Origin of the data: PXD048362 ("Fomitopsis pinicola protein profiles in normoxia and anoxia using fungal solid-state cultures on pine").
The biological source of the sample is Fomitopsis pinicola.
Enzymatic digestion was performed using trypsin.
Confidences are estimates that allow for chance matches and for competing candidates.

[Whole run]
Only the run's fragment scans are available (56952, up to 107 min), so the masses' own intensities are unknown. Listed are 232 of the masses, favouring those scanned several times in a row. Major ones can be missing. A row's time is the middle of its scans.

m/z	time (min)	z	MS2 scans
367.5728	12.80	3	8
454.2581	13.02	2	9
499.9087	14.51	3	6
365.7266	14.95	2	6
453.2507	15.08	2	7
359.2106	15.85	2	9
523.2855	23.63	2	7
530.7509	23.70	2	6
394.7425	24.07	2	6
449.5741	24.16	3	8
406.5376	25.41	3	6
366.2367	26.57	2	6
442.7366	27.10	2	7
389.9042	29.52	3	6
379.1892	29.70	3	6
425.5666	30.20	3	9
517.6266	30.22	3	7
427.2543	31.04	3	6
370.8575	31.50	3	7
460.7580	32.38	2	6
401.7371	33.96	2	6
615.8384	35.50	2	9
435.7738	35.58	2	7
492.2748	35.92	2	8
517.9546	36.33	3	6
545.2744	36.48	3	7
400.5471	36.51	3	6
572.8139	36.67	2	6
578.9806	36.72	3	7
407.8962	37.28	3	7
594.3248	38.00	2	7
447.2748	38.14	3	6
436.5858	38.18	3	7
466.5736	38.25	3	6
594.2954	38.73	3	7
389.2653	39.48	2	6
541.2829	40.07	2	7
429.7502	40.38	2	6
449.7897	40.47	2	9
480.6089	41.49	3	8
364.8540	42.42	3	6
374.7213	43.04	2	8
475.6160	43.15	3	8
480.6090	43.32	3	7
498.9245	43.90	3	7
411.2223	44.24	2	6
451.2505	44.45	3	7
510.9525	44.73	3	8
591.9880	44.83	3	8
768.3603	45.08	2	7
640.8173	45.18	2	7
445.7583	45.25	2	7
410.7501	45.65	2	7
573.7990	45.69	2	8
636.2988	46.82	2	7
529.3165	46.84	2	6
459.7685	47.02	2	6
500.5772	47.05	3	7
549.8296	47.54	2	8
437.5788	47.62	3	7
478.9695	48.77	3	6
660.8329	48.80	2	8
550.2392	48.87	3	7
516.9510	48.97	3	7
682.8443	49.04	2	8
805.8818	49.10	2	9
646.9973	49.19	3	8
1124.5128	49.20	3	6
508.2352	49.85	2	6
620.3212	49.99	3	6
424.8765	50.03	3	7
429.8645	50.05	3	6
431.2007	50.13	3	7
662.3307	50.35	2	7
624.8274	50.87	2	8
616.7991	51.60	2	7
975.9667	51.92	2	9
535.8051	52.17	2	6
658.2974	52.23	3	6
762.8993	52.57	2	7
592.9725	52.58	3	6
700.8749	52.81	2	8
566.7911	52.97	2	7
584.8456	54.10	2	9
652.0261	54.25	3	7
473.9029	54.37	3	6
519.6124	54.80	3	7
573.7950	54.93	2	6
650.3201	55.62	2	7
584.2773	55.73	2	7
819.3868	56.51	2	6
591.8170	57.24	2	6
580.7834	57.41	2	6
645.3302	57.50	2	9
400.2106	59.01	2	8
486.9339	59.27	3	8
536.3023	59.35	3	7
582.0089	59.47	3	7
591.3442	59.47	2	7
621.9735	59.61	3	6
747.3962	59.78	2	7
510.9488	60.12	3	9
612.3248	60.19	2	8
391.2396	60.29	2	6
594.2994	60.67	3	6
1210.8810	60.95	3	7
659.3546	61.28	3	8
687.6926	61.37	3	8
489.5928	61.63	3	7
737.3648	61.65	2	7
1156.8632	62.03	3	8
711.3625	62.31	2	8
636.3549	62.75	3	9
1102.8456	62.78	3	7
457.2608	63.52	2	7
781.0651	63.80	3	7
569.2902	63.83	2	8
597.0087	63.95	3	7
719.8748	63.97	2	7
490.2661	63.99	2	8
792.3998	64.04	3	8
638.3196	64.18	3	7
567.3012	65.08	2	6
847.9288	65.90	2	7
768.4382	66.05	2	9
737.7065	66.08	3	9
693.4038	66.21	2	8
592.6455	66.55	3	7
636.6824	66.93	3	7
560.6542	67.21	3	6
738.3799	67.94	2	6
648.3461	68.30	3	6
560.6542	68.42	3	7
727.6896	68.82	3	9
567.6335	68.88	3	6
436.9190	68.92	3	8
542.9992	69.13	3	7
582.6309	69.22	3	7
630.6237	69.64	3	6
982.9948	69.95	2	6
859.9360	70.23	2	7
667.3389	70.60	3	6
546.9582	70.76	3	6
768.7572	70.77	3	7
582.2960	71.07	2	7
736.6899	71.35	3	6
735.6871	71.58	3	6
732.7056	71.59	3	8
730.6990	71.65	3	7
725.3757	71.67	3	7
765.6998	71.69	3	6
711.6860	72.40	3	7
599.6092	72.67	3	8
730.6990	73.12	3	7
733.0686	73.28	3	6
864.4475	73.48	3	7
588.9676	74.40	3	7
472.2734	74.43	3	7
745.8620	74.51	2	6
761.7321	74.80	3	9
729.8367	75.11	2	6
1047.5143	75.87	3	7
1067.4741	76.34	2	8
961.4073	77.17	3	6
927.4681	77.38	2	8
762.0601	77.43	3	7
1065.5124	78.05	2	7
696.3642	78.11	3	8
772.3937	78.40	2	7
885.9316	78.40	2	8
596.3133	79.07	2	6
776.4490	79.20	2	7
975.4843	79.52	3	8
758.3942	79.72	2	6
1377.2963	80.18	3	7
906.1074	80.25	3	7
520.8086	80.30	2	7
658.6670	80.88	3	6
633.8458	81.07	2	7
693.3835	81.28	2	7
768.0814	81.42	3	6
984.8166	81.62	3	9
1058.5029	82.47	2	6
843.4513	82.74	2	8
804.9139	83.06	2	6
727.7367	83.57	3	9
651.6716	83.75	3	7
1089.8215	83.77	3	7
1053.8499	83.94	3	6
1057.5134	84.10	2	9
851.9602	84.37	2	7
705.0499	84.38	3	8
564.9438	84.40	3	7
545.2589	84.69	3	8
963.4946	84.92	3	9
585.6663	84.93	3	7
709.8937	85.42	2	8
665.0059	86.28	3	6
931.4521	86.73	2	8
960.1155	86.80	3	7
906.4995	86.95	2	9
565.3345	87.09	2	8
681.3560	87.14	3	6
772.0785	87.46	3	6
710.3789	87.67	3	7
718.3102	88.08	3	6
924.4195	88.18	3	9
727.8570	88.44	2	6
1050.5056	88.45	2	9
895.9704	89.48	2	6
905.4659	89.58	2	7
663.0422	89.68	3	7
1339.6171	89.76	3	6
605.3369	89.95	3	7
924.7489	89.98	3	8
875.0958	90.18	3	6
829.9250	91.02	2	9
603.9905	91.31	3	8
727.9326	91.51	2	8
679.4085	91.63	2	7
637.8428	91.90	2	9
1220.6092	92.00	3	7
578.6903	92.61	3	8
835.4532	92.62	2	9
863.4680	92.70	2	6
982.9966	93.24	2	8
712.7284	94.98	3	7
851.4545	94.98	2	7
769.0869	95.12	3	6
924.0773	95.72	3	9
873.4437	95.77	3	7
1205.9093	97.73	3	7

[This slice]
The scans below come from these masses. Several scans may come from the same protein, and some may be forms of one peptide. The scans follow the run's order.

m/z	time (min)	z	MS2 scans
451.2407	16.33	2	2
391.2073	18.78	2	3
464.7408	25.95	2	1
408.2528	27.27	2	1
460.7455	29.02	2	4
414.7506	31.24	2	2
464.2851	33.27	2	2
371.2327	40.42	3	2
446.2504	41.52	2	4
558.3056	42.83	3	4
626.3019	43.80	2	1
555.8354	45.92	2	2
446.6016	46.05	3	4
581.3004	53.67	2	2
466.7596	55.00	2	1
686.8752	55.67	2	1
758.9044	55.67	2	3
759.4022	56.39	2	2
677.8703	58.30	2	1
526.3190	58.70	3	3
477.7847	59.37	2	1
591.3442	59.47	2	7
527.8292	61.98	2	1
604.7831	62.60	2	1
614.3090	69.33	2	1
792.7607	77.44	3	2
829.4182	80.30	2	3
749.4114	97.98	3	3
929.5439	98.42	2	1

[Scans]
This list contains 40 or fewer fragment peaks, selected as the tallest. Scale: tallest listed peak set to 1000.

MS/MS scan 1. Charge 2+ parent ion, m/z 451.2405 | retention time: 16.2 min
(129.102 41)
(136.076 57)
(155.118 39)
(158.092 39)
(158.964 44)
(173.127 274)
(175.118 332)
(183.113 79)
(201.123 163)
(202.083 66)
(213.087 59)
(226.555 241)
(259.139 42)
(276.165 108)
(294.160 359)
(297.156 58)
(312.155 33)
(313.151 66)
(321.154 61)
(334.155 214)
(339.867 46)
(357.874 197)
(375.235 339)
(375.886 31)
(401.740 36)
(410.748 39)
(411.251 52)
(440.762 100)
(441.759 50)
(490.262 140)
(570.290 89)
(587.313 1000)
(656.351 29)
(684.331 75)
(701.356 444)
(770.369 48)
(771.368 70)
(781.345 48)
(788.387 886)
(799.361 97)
Peptide candidates:
* ISNPDVTR | high
Fragment annotation: {"y1-NH3": 158.09, "a2": 173.13, "y1": 175.12, "b2-H2O": 183.11, "b2": 201.12, "SN internal": 202.08, "PD internal": 213.09, "y2-NH3": 259.14, "y2": 276.17, "y5 2+": 294.16, "b3-H2O": 297.16, "PDV internal": 312.16, "y3": 375.24, "y4": 490.26, "y5-NH3": 570.29, "y5": 587.31, "y6-NH3": 684.33, "y6": 701.36, "y7-NH3": 771.37, "y7": 788.39}

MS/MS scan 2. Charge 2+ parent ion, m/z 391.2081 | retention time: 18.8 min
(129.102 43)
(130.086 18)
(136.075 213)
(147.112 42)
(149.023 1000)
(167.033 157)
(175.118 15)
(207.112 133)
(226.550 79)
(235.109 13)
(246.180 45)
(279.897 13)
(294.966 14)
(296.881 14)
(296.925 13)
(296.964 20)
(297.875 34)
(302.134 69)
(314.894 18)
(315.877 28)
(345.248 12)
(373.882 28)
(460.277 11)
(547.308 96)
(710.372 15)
Peptide candidates:
* AYSDVVK | high
Fragment annotation: {"y1-H2O": 129.10, "y1-NH3": 130.09, "immonium Y": 136.08, "y1": 147.11, "a2": 207.11, "b2": 235.11, "y2": 246.18, "SDV internal": 302.13, "y3": 345.25, "y4": 460.28, "y5": 547.31, "y6": 710.37}

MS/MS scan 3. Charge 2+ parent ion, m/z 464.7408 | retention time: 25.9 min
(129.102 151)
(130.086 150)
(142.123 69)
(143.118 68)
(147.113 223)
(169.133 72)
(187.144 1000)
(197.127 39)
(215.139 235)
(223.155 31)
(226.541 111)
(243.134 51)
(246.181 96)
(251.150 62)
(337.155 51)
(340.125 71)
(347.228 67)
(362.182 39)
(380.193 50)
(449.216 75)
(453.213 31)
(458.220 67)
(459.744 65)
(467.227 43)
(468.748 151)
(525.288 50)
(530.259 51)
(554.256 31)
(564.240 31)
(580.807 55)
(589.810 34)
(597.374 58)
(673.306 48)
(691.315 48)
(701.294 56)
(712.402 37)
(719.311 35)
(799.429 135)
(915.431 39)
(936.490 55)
Peptide candidates:
* IHESSEVK | fairly high
Fragment annotation: {"y1-H2O": 129.10, "y1-NH3": 130.09, "y1": 147.11, "a2": 223.16, "y2": 246.18, "b2": 251.15, "b3-H2O": 362.18, "b3": 380.19, "b4-H2O": 449.22, "b4": 467.23, "b5": 554.26}
Another precursor seems to contribute: TIELHSDHLTVK, 3+, precursor 464.92. Ions: b2 215.14, y3 347.23, y5 597.37, y6 712.40, y7 799.43, y8 936.49

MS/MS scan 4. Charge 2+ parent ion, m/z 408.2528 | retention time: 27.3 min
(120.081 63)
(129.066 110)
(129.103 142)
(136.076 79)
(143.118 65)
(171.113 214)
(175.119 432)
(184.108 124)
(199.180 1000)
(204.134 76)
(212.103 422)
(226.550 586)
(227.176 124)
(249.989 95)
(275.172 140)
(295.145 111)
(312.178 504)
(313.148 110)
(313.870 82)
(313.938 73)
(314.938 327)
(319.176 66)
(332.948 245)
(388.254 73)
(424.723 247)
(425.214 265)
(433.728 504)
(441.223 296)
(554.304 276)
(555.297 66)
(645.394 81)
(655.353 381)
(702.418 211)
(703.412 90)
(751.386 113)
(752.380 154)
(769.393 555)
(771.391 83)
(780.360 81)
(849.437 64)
Peptide candidates:
* LGGSIIAGK | fairly high
Fragment annotation: {"y1-H2O": 129.10, "a2": 143.12, "b2": 171.11, "y2": 204.13, "y3": 275.17, "y4": 388.25, "y7": 645.39, "y8": 702.42}
Another precursor seems to contribute: LIGAPNTLEHR, 3+, precursor 407.56. Ions: y1 175.12, b2 227.18, y2 312.18, y3 441.22, y4 554.30, y5 655.35, y6 769.39

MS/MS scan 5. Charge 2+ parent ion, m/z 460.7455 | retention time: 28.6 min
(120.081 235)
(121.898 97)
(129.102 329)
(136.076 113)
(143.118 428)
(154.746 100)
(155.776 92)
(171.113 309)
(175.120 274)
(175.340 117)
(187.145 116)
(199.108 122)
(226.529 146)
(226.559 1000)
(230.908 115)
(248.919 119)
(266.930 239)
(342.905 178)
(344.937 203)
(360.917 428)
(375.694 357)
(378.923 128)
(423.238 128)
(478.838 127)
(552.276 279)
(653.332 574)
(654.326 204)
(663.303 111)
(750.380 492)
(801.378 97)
Peptide candidates:
* AVPTEFTR | high
Fragment annotation: {"immonium F": 120.08, "a2": 143.12, "b2": 171.11, "y1": 175.12, "PT internal": 199.11, "y6 2+": 375.69, "y3": 423.24, "y4": 552.28, "y5": 653.33, "y6": 750.38}

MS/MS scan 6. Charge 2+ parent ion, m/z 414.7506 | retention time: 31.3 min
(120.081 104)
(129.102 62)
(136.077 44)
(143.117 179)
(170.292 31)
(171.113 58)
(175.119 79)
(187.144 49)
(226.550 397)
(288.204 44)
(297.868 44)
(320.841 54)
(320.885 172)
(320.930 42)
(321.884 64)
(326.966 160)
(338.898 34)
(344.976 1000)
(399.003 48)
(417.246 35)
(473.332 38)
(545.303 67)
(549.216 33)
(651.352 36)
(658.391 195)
Peptide candidates:
* AVLQELR | high
Fragment annotation: {"a2": 143.12, "b2": 171.11, "y1": 175.12, "y2": 288.20, "y3": 417.25, "y4": 545.30, "y5": 658.39}

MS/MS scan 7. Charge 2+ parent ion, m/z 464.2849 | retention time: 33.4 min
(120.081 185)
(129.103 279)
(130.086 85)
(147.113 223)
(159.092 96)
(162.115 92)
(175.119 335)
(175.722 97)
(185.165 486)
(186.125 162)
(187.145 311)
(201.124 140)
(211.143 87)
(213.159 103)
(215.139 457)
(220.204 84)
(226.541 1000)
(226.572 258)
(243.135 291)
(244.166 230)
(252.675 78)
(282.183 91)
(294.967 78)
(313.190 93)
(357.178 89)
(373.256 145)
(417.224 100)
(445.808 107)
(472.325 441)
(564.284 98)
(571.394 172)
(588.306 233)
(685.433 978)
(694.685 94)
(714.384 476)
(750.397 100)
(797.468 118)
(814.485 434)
Peptide candidates:
* IENVVVVR | high
Fragment annotation: {"y1": 175.12, "a2": 215.14, "b2": 243.14, "NVV internal": 313.19, "b3": 357.18, "y3": 373.26, "y4": 472.33, "y5": 571.39, "y6": 685.43, "y7": 814.49}

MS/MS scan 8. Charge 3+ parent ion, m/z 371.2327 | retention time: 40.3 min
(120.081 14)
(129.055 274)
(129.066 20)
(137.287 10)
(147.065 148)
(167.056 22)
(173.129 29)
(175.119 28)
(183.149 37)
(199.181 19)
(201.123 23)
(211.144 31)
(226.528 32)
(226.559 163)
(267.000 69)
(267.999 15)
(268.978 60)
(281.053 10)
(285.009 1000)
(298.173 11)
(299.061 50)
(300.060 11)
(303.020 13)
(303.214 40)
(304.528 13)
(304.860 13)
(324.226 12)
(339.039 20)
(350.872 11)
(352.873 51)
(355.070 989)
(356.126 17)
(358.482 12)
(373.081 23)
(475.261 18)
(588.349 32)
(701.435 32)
Peptide candidates:
* LSPLLLGDKR | fairly high
Fragment annotation: {"a2": 173.13, "y1": 175.12, "b2": 201.12, "b3": 298.17, "y2": 303.21, "y8 3+": 304.53, "y8 3+ 13C": 304.86, "y4": 475.26, "y5": 588.35, "y6": 701.44}

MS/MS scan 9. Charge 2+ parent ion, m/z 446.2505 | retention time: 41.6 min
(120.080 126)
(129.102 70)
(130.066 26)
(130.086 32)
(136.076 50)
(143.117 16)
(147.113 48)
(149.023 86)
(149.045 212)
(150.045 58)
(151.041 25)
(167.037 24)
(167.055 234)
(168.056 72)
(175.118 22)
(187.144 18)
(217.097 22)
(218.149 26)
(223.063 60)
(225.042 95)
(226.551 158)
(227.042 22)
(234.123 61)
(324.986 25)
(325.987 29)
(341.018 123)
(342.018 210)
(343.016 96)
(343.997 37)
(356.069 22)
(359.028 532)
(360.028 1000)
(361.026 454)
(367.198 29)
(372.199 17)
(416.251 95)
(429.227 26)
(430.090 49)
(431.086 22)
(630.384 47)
Peptide candidates:
* NFTLPTAK | fairly high
Fragment annotation: {"immonium F": 120.08, "y1-H2O": 129.10, "y1-NH3": 130.09, "y1": 147.11, "y2": 218.15, "a2": 234.12, "y4": 416.25, "y6": 630.38}

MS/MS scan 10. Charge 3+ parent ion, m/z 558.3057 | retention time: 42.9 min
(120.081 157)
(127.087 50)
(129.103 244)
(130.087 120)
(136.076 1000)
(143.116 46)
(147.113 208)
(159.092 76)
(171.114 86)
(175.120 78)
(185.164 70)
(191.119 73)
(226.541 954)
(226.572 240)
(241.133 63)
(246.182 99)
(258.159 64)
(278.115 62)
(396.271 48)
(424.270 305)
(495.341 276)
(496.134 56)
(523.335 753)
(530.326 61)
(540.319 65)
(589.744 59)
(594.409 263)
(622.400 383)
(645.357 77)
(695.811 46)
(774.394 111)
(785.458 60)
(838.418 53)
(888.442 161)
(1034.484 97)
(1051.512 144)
Peptide candidates:
* RGPLVVYNEDNGIVK | high
Fragment annotation: {"y1-H2O": 129.10, "y1-NH3": 130.09, "immonium Y": 136.08, "GI-CO internal": 143.12, "y1": 147.11, "GI internal": 171.11, "y2": 246.18, "YN internal": 278.12, "a4": 396.27, "b4": 424.27, "a5": 495.34, "b5": 523.34, "y5": 530.33, "a6": 594.41, "b6": 622.40, "y6": 645.36, "y7": 774.39, "b7": 785.46, "y8": 888.44, "y9-NH3": 1034.48, "y9": 1051.51}

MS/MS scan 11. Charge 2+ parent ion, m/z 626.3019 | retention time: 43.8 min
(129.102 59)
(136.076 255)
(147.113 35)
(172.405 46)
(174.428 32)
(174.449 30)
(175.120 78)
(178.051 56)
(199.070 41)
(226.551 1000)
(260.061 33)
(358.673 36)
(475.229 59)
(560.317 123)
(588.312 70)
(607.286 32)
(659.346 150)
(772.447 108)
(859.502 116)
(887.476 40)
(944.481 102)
Peptide candidates:
* GSYGDLALANDR | high
Fragment annotation: {"immonium Y": 136.08, "y1": 175.12, "y4": 475.23, "y5": 588.31, "y6": 659.35, "y8": 887.48, "y9": 944.48}

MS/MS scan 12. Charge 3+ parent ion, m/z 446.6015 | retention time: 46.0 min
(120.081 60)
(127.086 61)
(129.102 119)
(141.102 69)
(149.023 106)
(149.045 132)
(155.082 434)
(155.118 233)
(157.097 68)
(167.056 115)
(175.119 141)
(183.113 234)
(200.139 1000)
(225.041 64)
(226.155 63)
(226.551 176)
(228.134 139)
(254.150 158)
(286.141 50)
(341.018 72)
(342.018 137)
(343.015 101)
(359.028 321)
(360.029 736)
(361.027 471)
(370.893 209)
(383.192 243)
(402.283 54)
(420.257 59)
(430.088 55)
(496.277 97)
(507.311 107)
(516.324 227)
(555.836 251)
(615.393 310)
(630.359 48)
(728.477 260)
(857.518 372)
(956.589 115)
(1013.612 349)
Peptide candidates:
* NLPGVEIVNVKR | high
Fragment annotation: {"PG-CO internal": 127.09, "GV-CO internal": 129.10, "PG internal": 155.08, "GV internal": 157.10, "y1": 175.12, "a2": 200.14, "b2": 228.13, "PGV internal": 254.15, "GVE internal": 286.14, "y10 3+": 370.89, "PGVE internal": 383.19, "y3": 402.28, "y7-H2O 2+": 420.26, "PGVEI internal": 496.28, "y9 2+": 507.31, "y4": 516.32, "y10 2+": 555.84, "y5": 615.39, "y6": 728.48, "y7": 857.52, "y8": 956.59, "y9": 1013.61}

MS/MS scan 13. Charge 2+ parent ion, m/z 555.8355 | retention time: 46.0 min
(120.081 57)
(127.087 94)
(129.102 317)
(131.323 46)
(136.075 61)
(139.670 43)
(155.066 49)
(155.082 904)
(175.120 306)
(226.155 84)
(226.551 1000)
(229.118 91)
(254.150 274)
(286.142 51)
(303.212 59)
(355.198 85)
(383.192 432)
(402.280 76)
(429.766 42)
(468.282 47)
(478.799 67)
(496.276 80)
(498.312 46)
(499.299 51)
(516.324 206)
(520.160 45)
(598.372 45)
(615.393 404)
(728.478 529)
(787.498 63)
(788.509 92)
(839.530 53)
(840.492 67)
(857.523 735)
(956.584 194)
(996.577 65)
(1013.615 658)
Against scan 12, the neutral mass is about 227.13 Da lighter. Recurring here: that scan's y1, y3, y4, y5, y6, y7, y8 and y9.
Peptide candidates:
* PGVEIVNVKR | high
Fragment annotation: {"a2": 127.09, "b2": 155.08, "y1": 175.12, "a3": 226.16, "VE internal": 229.12, "b3": 254.15, "GVE internal": 286.14, "y2": 303.21, "a4": 355.20, "b4": 383.19, "y3": 402.28, "a5": 468.28, "y8 2+": 478.80, "b5": 496.28, "y9-H2O 2+": 498.31, "y4-NH3": 499.30, "y4": 516.32, "y5-NH3": 598.37, "y5": 615.39, "y6": 728.48, "y7-NH3": 840.49, "y7": 857.52, "y8": 956.58, "y9-NH3": 996.58, "y9": 1013.62}

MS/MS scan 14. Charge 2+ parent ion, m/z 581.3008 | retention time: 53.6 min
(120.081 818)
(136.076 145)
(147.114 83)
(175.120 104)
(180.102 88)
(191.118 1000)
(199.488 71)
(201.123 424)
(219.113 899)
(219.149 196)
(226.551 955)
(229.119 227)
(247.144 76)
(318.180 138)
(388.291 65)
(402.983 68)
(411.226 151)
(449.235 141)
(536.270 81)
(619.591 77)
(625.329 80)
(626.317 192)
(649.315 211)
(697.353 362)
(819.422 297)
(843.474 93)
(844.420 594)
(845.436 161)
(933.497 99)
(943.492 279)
Peptide candidates:
* AFVFASQYTK | high
Fragment annotation: {"immonium F": 120.08, "immonium Y": 136.08, "y1": 147.11, "a2": 191.12, "b2": 219.11, "FV-CO internal": 219.15, "FV internal": 247.14, "b3": 318.18, "y3": 411.23, "y5": 626.32, "y6": 697.35, "y7": 844.42, "y8": 943.49}

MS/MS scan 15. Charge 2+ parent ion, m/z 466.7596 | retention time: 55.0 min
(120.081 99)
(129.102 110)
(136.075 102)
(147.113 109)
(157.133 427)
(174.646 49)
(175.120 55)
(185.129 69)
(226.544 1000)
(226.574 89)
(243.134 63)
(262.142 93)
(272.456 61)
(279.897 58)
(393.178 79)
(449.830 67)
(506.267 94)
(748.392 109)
Peptide candidates:
* AIELLMDK | high
Fragment annotation: {"y1-H2O": 129.10, "y1": 147.11, "a2": 157.13, "b2": 185.13, "y2": 262.14, "y3": 393.18, "y4": 506.27, "y6": 748.39}

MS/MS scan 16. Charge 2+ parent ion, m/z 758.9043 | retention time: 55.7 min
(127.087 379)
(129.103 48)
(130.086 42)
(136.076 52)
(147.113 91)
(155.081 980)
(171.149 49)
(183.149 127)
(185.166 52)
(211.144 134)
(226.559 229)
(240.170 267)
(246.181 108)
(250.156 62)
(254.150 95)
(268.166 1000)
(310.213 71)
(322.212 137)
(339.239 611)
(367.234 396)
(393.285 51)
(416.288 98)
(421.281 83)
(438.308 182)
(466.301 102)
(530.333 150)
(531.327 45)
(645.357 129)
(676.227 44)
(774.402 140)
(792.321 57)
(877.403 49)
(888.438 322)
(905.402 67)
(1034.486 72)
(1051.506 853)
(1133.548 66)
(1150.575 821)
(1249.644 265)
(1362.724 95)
Relative to scan 10, this peptide measures about 156.10 Da lighter. The peaks in common include that scan's y1, y2, y5, y6, y7, y8 and y9. Shifted by that mass: scan 10's b4 to 268.17 (b3 here), b5 to 367.23 (b4 here), b6 to 466.30 (b5 here).
Peptide candidates:
* GPLVVYNEDNGIVK | high
Fragment annotation: {"a2": 127.09, "y1-H2O": 129.10, "y1-NH3": 130.09, "immonium Y": 136.08, "y1": 147.11, "b2": 155.08, "PL-CO internal": 183.15, "PL internal": 211.14, "a3": 240.17, "y2": 246.18, "b3-H2O": 250.16, "b3": 268.17, "PLV internal": 310.21, "a4": 339.24, "b4": 367.23, "y4": 416.29, "a5": 438.31, "b5": 466.30, "y5": 530.33, "y6": 645.36, "y7": 774.40, "y8": 888.44, "y9-NH3": 1034.49, "y9": 1051.51, "y10-NH3": 1133.55, "y10": 1150.58, "y11": 1249.64, "y12": 1362.72}

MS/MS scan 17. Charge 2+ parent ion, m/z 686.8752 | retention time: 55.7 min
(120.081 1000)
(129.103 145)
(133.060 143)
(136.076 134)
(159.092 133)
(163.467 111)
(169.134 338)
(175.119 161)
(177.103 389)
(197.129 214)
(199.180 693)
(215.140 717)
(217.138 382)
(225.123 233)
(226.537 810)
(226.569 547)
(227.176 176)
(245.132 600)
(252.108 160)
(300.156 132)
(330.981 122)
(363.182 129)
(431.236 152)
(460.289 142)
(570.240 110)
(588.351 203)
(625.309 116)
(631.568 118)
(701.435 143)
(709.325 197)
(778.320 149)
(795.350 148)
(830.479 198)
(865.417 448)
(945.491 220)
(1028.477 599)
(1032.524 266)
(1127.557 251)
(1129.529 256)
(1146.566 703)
Peptide candidates:
* LINSDEIQSVVR | high
Fragment annotation: {"y1": 175.12, "a2": 199.18, "b2": 227.18, "y4": 460.29, "y5": 588.35, "y6": 701.44, "y7": 830.48, "y8": 945.49, "y9": 1032.52, "y10-NH3": 1129.53, "y10": 1146.57}

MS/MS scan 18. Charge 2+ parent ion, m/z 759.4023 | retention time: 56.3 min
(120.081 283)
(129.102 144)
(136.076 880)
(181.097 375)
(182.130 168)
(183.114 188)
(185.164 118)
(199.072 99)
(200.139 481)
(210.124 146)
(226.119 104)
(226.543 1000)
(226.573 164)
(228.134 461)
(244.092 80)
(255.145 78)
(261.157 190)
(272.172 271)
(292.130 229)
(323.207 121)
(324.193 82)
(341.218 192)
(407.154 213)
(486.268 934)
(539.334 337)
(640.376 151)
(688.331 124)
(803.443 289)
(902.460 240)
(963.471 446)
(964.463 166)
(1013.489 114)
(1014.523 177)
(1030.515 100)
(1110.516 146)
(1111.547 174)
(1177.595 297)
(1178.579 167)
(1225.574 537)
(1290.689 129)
Peptide candidates:
* QVIFQTLSDPQNK | high
Fragment annotation: {"immonium F": 120.08, "y1-H2O": 129.10, "a2": 200.14, "b2-H2O": 210.12, "b2": 228.13, "y2": 261.16, "b3-H2O": 323.21, "b3-NH3": 324.19, "b3": 341.22, "y4": 486.27, "y6": 688.33, "y8": 902.46, "y9-NH3": 1013.49, "b9-H2O": 1014.52, "y9": 1030.52, "y10": 1177.60, "y11": 1290.69}

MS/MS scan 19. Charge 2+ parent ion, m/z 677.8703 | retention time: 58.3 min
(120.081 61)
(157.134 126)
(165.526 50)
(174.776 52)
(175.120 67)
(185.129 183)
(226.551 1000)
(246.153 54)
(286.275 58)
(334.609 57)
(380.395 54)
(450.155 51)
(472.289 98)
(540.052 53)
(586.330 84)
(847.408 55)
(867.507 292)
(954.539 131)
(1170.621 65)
Peptide candidates:
* ALTDSPALNPLSR | high
Fragment annotation: {"a2": 157.13, "y1": 175.12, "b2": 185.13, "y4": 472.29, "y5": 586.33, "y8": 867.51, "y9": 954.54, "y11": 1170.62}

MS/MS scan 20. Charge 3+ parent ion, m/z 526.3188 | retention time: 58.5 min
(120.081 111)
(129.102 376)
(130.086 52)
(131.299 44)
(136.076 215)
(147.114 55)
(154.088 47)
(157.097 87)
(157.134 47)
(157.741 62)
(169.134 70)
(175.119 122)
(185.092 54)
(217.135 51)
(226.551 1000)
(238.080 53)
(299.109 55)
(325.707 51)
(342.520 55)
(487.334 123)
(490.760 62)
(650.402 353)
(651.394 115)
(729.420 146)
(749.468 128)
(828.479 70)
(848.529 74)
Peptide candidates:
* KTVTALDVVYALKR | fairly high
Fragment annotation: {"immonium Y": 136.08, "y1": 175.12, "y5 2+": 325.71, "y4": 487.33, "y5": 650.40, "b7": 729.42, "y6": 749.47, "b8": 828.48, "y7": 848.53}

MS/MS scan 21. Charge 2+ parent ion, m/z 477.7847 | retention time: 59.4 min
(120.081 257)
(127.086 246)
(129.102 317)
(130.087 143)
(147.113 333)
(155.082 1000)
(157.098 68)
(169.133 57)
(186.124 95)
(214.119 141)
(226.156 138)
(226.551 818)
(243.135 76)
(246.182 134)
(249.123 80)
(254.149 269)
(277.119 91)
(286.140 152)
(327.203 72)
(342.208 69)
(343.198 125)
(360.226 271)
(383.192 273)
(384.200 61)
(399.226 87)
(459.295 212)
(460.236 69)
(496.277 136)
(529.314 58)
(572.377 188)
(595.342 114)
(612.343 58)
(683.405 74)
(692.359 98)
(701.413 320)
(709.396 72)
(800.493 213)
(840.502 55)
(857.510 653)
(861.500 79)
Against scan 13, this peptide measures about 156.10 Da lighter. Shared peaks include scan 13's b2, b3, b4 and b5. Moved by the same mass: scan 13's y2 to 147.11 (y1 here), y3 to 246.18 (y2 here), y4 to 360.23 (y3 here), y5 to 459.30 (y4 here), y6 to 572.38 (y5 here).
Peptide candidates:
* PGVEIVNVK | high
Fragment annotation: {"a2": 127.09, "y1-H2O": 129.10, "y1-NH3": 130.09, "y1": 147.11, "b2": 155.08, "GV internal": 157.10, "VN-CO internal": 186.12, "VN internal": 214.12, "a3": 226.16, "EI internal": 243.14, "y2": 246.18, "b3": 254.15, "GVE internal": 286.14, "IVN internal": 327.20, "y6-H2O 2+": 342.21, "y3-NH3": 343.20, "y3": 360.23, "b4": 383.19, "GVEI internal": 399.23, "y4": 459.30, "b5": 496.28, "y5": 572.38, "b6": 595.34, "y6-H2O": 683.41, "b7-NH3": 692.36, "y6": 701.41, "b7": 709.40, "y7": 800.49, "y8": 857.51}

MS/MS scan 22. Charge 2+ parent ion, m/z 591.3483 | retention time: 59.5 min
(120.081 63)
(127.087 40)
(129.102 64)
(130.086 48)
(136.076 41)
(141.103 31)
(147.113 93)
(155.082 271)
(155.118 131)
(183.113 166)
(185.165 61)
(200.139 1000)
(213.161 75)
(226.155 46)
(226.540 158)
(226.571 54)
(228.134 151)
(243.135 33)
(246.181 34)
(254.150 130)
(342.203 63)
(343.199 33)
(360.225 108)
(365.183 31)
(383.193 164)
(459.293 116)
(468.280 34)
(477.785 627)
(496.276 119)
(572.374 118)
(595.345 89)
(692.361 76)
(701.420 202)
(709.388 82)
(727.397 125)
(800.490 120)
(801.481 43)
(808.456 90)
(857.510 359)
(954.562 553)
Against scan 12, this peptide measures about 156.10 Da lighter. The peaks in common include that scan's b2. Shifted by that mass: that scan's y3 to 246.18 (y2 here), y4 to 360.23 (y3 here), y5 to 459.29 (y4 here), y6 to 572.37 (y5 here), y7 to 701.42 (y6 here).
Peptide candidates:
* NLPGVEIVNVK | high
Fragment annotation: {"PG-CO internal": 127.09, "y1-H2O": 129.10, "y1-NH3": 130.09, "y1": 147.11, "PG internal": 155.08, "IV-CO internal": 185.17, "a2": 200.14, "IV internal": 213.16, "b2": 228.13, "EI internal": 243.14, "y2": 246.18, "PGV internal": 254.15, "VEI internal": 342.20, "y3-NH3": 343.20, "y3": 360.23, "b4-NH3": 365.18, "PGVE internal": 383.19, "y4": 459.29, "y9 2+": 477.79, "PGVEI internal": 496.28, "y5": 572.37, "PGVEIV internal": 595.35, "y6": 701.42, "y7": 800.49, "y8": 857.51, "y9": 954.56}

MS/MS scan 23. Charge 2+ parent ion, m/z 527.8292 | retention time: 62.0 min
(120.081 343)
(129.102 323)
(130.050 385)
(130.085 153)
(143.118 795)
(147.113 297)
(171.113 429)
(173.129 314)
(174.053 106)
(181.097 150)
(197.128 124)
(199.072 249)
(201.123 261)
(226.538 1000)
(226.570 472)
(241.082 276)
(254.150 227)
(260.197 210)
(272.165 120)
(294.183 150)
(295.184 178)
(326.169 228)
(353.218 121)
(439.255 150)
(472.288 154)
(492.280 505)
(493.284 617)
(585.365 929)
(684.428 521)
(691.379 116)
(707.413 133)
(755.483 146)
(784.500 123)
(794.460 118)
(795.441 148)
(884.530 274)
Peptide candidates:
* GLTVVPVELK | high
Fragment annotation: {"y1-H2O": 129.10, "y1-NH3": 130.09, "a2": 143.12, "y1": 147.11, "b2": 171.11, "b3-H2O": 254.15, "y2": 260.20, "b3": 272.17, "PVE internal": 326.17, "b4-H2O": 353.22, "PVEL internal": 439.26, "y5": 585.37, "y6": 684.43}

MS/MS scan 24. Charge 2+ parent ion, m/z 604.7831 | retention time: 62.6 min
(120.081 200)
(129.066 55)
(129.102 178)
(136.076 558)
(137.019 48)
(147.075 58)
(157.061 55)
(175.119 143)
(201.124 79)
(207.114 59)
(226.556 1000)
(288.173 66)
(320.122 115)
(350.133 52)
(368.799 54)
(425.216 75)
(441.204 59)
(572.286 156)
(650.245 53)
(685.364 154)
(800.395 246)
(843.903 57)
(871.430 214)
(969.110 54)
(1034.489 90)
Peptide candidates:
* SSYADIFYSR | high
Fragment annotation: {"immonium F": 120.08, "immonium Y": 136.08, "a2": 147.08, "b2-H2O": 157.06, "y1": 175.12, "b3-H2O": 320.12, "YAD internal": 350.13, "y3": 425.22, "y4": 572.29, "y5": 685.36, "y6": 800.40, "y7": 871.43, "y8": 1034.49}

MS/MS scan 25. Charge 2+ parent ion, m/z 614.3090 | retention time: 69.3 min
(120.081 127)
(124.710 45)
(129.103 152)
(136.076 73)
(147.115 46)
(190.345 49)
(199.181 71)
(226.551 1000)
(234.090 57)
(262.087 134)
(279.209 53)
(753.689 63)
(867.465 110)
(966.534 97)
Peptide candidates:
* TC(cam)VETLFMVK | fairly high
Fragment annotation: {"immonium F": 120.08, "y1-H2O": 129.10, "y1": 147.12, "a2": 234.09, "b2": 262.09, "y7": 867.47, "y8": 966.53}

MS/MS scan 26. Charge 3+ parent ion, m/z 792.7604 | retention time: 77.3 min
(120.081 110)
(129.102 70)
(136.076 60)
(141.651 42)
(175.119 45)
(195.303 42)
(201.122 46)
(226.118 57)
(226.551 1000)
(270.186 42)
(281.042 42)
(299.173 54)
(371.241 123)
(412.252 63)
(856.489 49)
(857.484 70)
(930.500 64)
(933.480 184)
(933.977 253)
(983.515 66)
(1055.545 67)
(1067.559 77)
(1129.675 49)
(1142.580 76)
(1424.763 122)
Peptide candidates:
* AAIGVVPQDTPLFHSNVLENVR | fairly high
Fragment annotation: {"immonium F": 120.08, "y1": 175.12, "b5": 412.25, "y8": 930.50, "y16 2+": 933.48, "y16 2+ 13C": 933.98, "y9": 1067.56, "y12": 1424.76}

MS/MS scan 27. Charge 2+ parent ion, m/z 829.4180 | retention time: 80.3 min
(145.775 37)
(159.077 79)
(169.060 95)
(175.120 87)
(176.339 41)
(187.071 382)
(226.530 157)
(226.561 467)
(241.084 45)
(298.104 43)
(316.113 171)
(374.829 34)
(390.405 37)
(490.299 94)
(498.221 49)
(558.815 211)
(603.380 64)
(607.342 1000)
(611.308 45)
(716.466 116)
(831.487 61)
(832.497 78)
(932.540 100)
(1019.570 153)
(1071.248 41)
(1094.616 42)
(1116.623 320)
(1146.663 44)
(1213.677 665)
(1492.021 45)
Peptide candidates:
* (ac)-SGEEPPSTDIITLTR | high
Fragment annotation: {"a2": 159.08, "b2-H2O": 169.06, "y1": 175.12, "b2": 187.07, "b3-H2O": 298.10, "b3": 316.11, "y4": 490.30, "PPSTD internal": 498.22, "y10 2+": 558.82, "y5": 603.38, "y11 2+": 607.34, "y6": 716.47, "y7": 831.49, "y8": 932.54, "y9": 1019.57, "y10": 1116.62, "y11": 1213.68}

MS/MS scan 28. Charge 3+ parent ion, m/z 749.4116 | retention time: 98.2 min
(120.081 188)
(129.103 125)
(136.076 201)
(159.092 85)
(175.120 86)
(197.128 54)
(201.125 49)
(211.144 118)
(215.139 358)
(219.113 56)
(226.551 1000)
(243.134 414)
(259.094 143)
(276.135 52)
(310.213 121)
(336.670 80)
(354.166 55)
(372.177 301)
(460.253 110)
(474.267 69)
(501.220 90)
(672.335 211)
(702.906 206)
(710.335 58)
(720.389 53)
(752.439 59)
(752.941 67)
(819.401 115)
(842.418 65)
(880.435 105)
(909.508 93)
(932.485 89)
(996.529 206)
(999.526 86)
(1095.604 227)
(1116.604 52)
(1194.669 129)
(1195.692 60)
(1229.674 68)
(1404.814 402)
Peptide candidates:
* IEEIEEVPLVVSSAIESFKK | fairly high
Fragment annotation: {"immonium F": 120.08, "y1-H2O": 129.10, "VP internal": 197.13, "PL internal": 211.14, "a2": 215.14, "b2": 243.13, "EE internal": 259.09, "VPL internal": 310.21, "b3-H2O": 354.17, "b3": 372.18, "EEIE internal": 501.22, "y13 2+": 702.91, "y14 2+": 752.44, "y14 2+ 13C": 752.94, "b7": 842.42, "y8": 909.51, "y9": 996.53, "y10": 1095.60, "y11": 1194.67, "y13": 1404.81}
Another precursor seems to contribute: GAFLGPASQEGIAILFPDTSPR, 3+, precursor 748.73. Ions: y1 175.12, b3 276.14, y4 460.25, y6 672.34, y7 819.40, y8 932.49, y10 1116.60

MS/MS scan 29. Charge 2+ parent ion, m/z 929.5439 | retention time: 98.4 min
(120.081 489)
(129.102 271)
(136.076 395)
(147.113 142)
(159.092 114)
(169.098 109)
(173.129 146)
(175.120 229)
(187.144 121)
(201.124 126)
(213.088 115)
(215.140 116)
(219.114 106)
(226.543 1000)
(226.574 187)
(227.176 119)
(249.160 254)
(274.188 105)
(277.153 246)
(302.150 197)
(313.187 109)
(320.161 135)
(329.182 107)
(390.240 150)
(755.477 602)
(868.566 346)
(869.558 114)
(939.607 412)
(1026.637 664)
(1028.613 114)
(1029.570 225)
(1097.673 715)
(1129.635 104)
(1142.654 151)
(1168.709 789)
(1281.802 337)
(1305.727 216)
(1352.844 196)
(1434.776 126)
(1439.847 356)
Peptide candidates:
* FATVSALAASALPSLVLAR | high
Fragment annotation: {"immonium F": 120.08, "TV-CO internal": 173.13, "y1": 175.12, "TV internal": 201.12, "b2": 219.11, "b3-H2O": 302.15, "b3": 320.16, "y7": 755.48, "y8": 868.57, "y9": 939.61, "y10": 1026.64, "y11": 1097.67, "y12": 1168.71, "y13": 1281.80, "y14": 1352.84, "y15": 1439.85}

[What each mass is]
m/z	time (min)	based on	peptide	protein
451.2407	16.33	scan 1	ISNPDVTR	Large ribosomal subunit protein uL4 C-terminal domain-containing protein (S8EEW2)
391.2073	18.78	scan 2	AYSDVVK	Large ribosomal subunit protein uL4 C-terminal domain-containing protein (S8EEW2)
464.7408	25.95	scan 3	IHESSEVK	Fatty acid hydroxylase domain-containing protein (A0A165RGW4)
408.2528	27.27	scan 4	LGGSIIAGK	FAD dependent oxidoreductase domain-containing protein (S8EC61)
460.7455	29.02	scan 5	AVPTEFTR	Importin N-terminal domain-containing protein (S8E389)
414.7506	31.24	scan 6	AVLQELR	FAD dependent oxidoreductase domain-containing protein (S8EC61)
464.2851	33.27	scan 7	IENVVVVR	Creatinase/aminopeptidase (S8DQN6)
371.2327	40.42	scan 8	LSPLLLGDKR	Creatinase/aminopeptidase (S8DQN6)
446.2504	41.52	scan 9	NFTLPTAK	Large ribosomal subunit protein uL4 C-terminal domain-containing protein (S8EEW2)
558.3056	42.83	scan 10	RGPLVVYNEDNGIVK	Large ribosomal subunit protein uL4 C-terminal domain-containing protein (S8EEW2)
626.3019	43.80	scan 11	GSYGDLALANDR	FAD dependent oxidoreductase domain-containing protein (S8EC61)
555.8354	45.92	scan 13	PGVEIVNVKR	Large ribosomal subunit protein uL4 C-terminal domain-containing protein (S8EEW2)
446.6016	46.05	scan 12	NLPGVEIVNVKR	Large ribosomal subunit protein uL4 C-terminal domain-containing protein (S8EEW2)
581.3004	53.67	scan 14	AFVFASQYTK	Importin N-terminal domain-containing protein (S8E389)
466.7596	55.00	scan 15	AIELLMDK	FAD dependent oxidoreductase domain-containing protein (S8EC61)
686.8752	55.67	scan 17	LINSDEIQSVVR	Large ribosomal subunit protein uL4 C-terminal domain-containing protein (S8EEW2)
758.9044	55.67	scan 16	GPLVVYNEDNGIVK	Large ribosomal subunit protein uL4 C-terminal domain-containing protein (S8EEW2)
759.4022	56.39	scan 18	QVIFQTLSDPQNK	Importin N-terminal domain-containing protein (S8E389)
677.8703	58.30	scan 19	ALTDSPALNPLSR	AP complex subunit beta (S8EPG5)
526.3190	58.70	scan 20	KTVTALDVVYALKR	Histone H4 (A0A165UIA0)
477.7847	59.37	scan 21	PGVEIVNVK	Large ribosomal subunit protein uL4 C-terminal domain-containing protein (S8EEW2)
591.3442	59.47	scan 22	NLPGVEIVNVK	Large ribosomal subunit protein uL4 C-terminal domain-containing protein (S8EEW2)
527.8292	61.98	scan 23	GLTVVPVELK	Importin N-terminal domain-containing protein (S8E389)
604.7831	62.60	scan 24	SSYADIFYSR	FAD dependent oxidoreductase domain-containing protein (S8EC61)
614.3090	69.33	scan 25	TC(cam)VETLFMVK	Importin N-terminal domain-containing protein (S8E389)
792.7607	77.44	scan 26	AAIGVVPQDTPLFHSNVLENVR	Iron-sulfur clusters transporter ATM1, mitochondrial (S8EMV2)
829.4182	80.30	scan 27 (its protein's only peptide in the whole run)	(ac)-SGEEPPSTDIITLTR	Fructose-1,6-bisphosphatase (A0A165QZ70) (rests on one peptide)
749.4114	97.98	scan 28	IEEIEEVPLVVSSAIESFKK	Large ribosomal subunit protein uL4 C-terminal domain-containing protein (S8EEW2)
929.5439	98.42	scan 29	FATVSALAASALPSLVLAR	Large ribosomal subunit protein uL4 C-terminal domain-containing protein (S8EEW2)

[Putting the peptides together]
- Scans 1, 2, 9, 10, 12, 13, 16, 17, 21, 22, 28 and 29: 12 peptides of Large ribosomal subunit protein uL4 C-terminal domain-containing protein (FOMPIDRAFT_1023167, S8EEW2, Fomitopsis schrenkii). These scans cover residues 120-138, 142-161, 174-180, 203-217, 221-232 and 274-301 of its 372 residues.
- Scans 4, 6, 11, 15 and 24: 5 peptides of FAD dependent oxidoreductase domain-containing protein (FOMPIDRAFT_1143829, S8EC61, Fomitopsis schrenkii). These scans cover residues 51-60, 92-103, 154-161, 165-173 and 314-320 of its 429 residues.
- Scans 5, 14, 18, 23 and 25: 5 peptides of Importin N-terminal domain-containing protein (FOMPIDRAFT_1037743, S8E389, Fomitopsis schrenkii). These scans cover residues 86-95, 100-112, 207-216, 502-511 and 905-912 of its 1049 residues.
- Scans 7 and 8: 2 peptides of Creatinase/aminopeptidase (FOMPIDRAFT_1025722, S8DQN6, Fomitopsis schrenkii). These scans cover residues 538-545 and 598-607 of its 620 residues.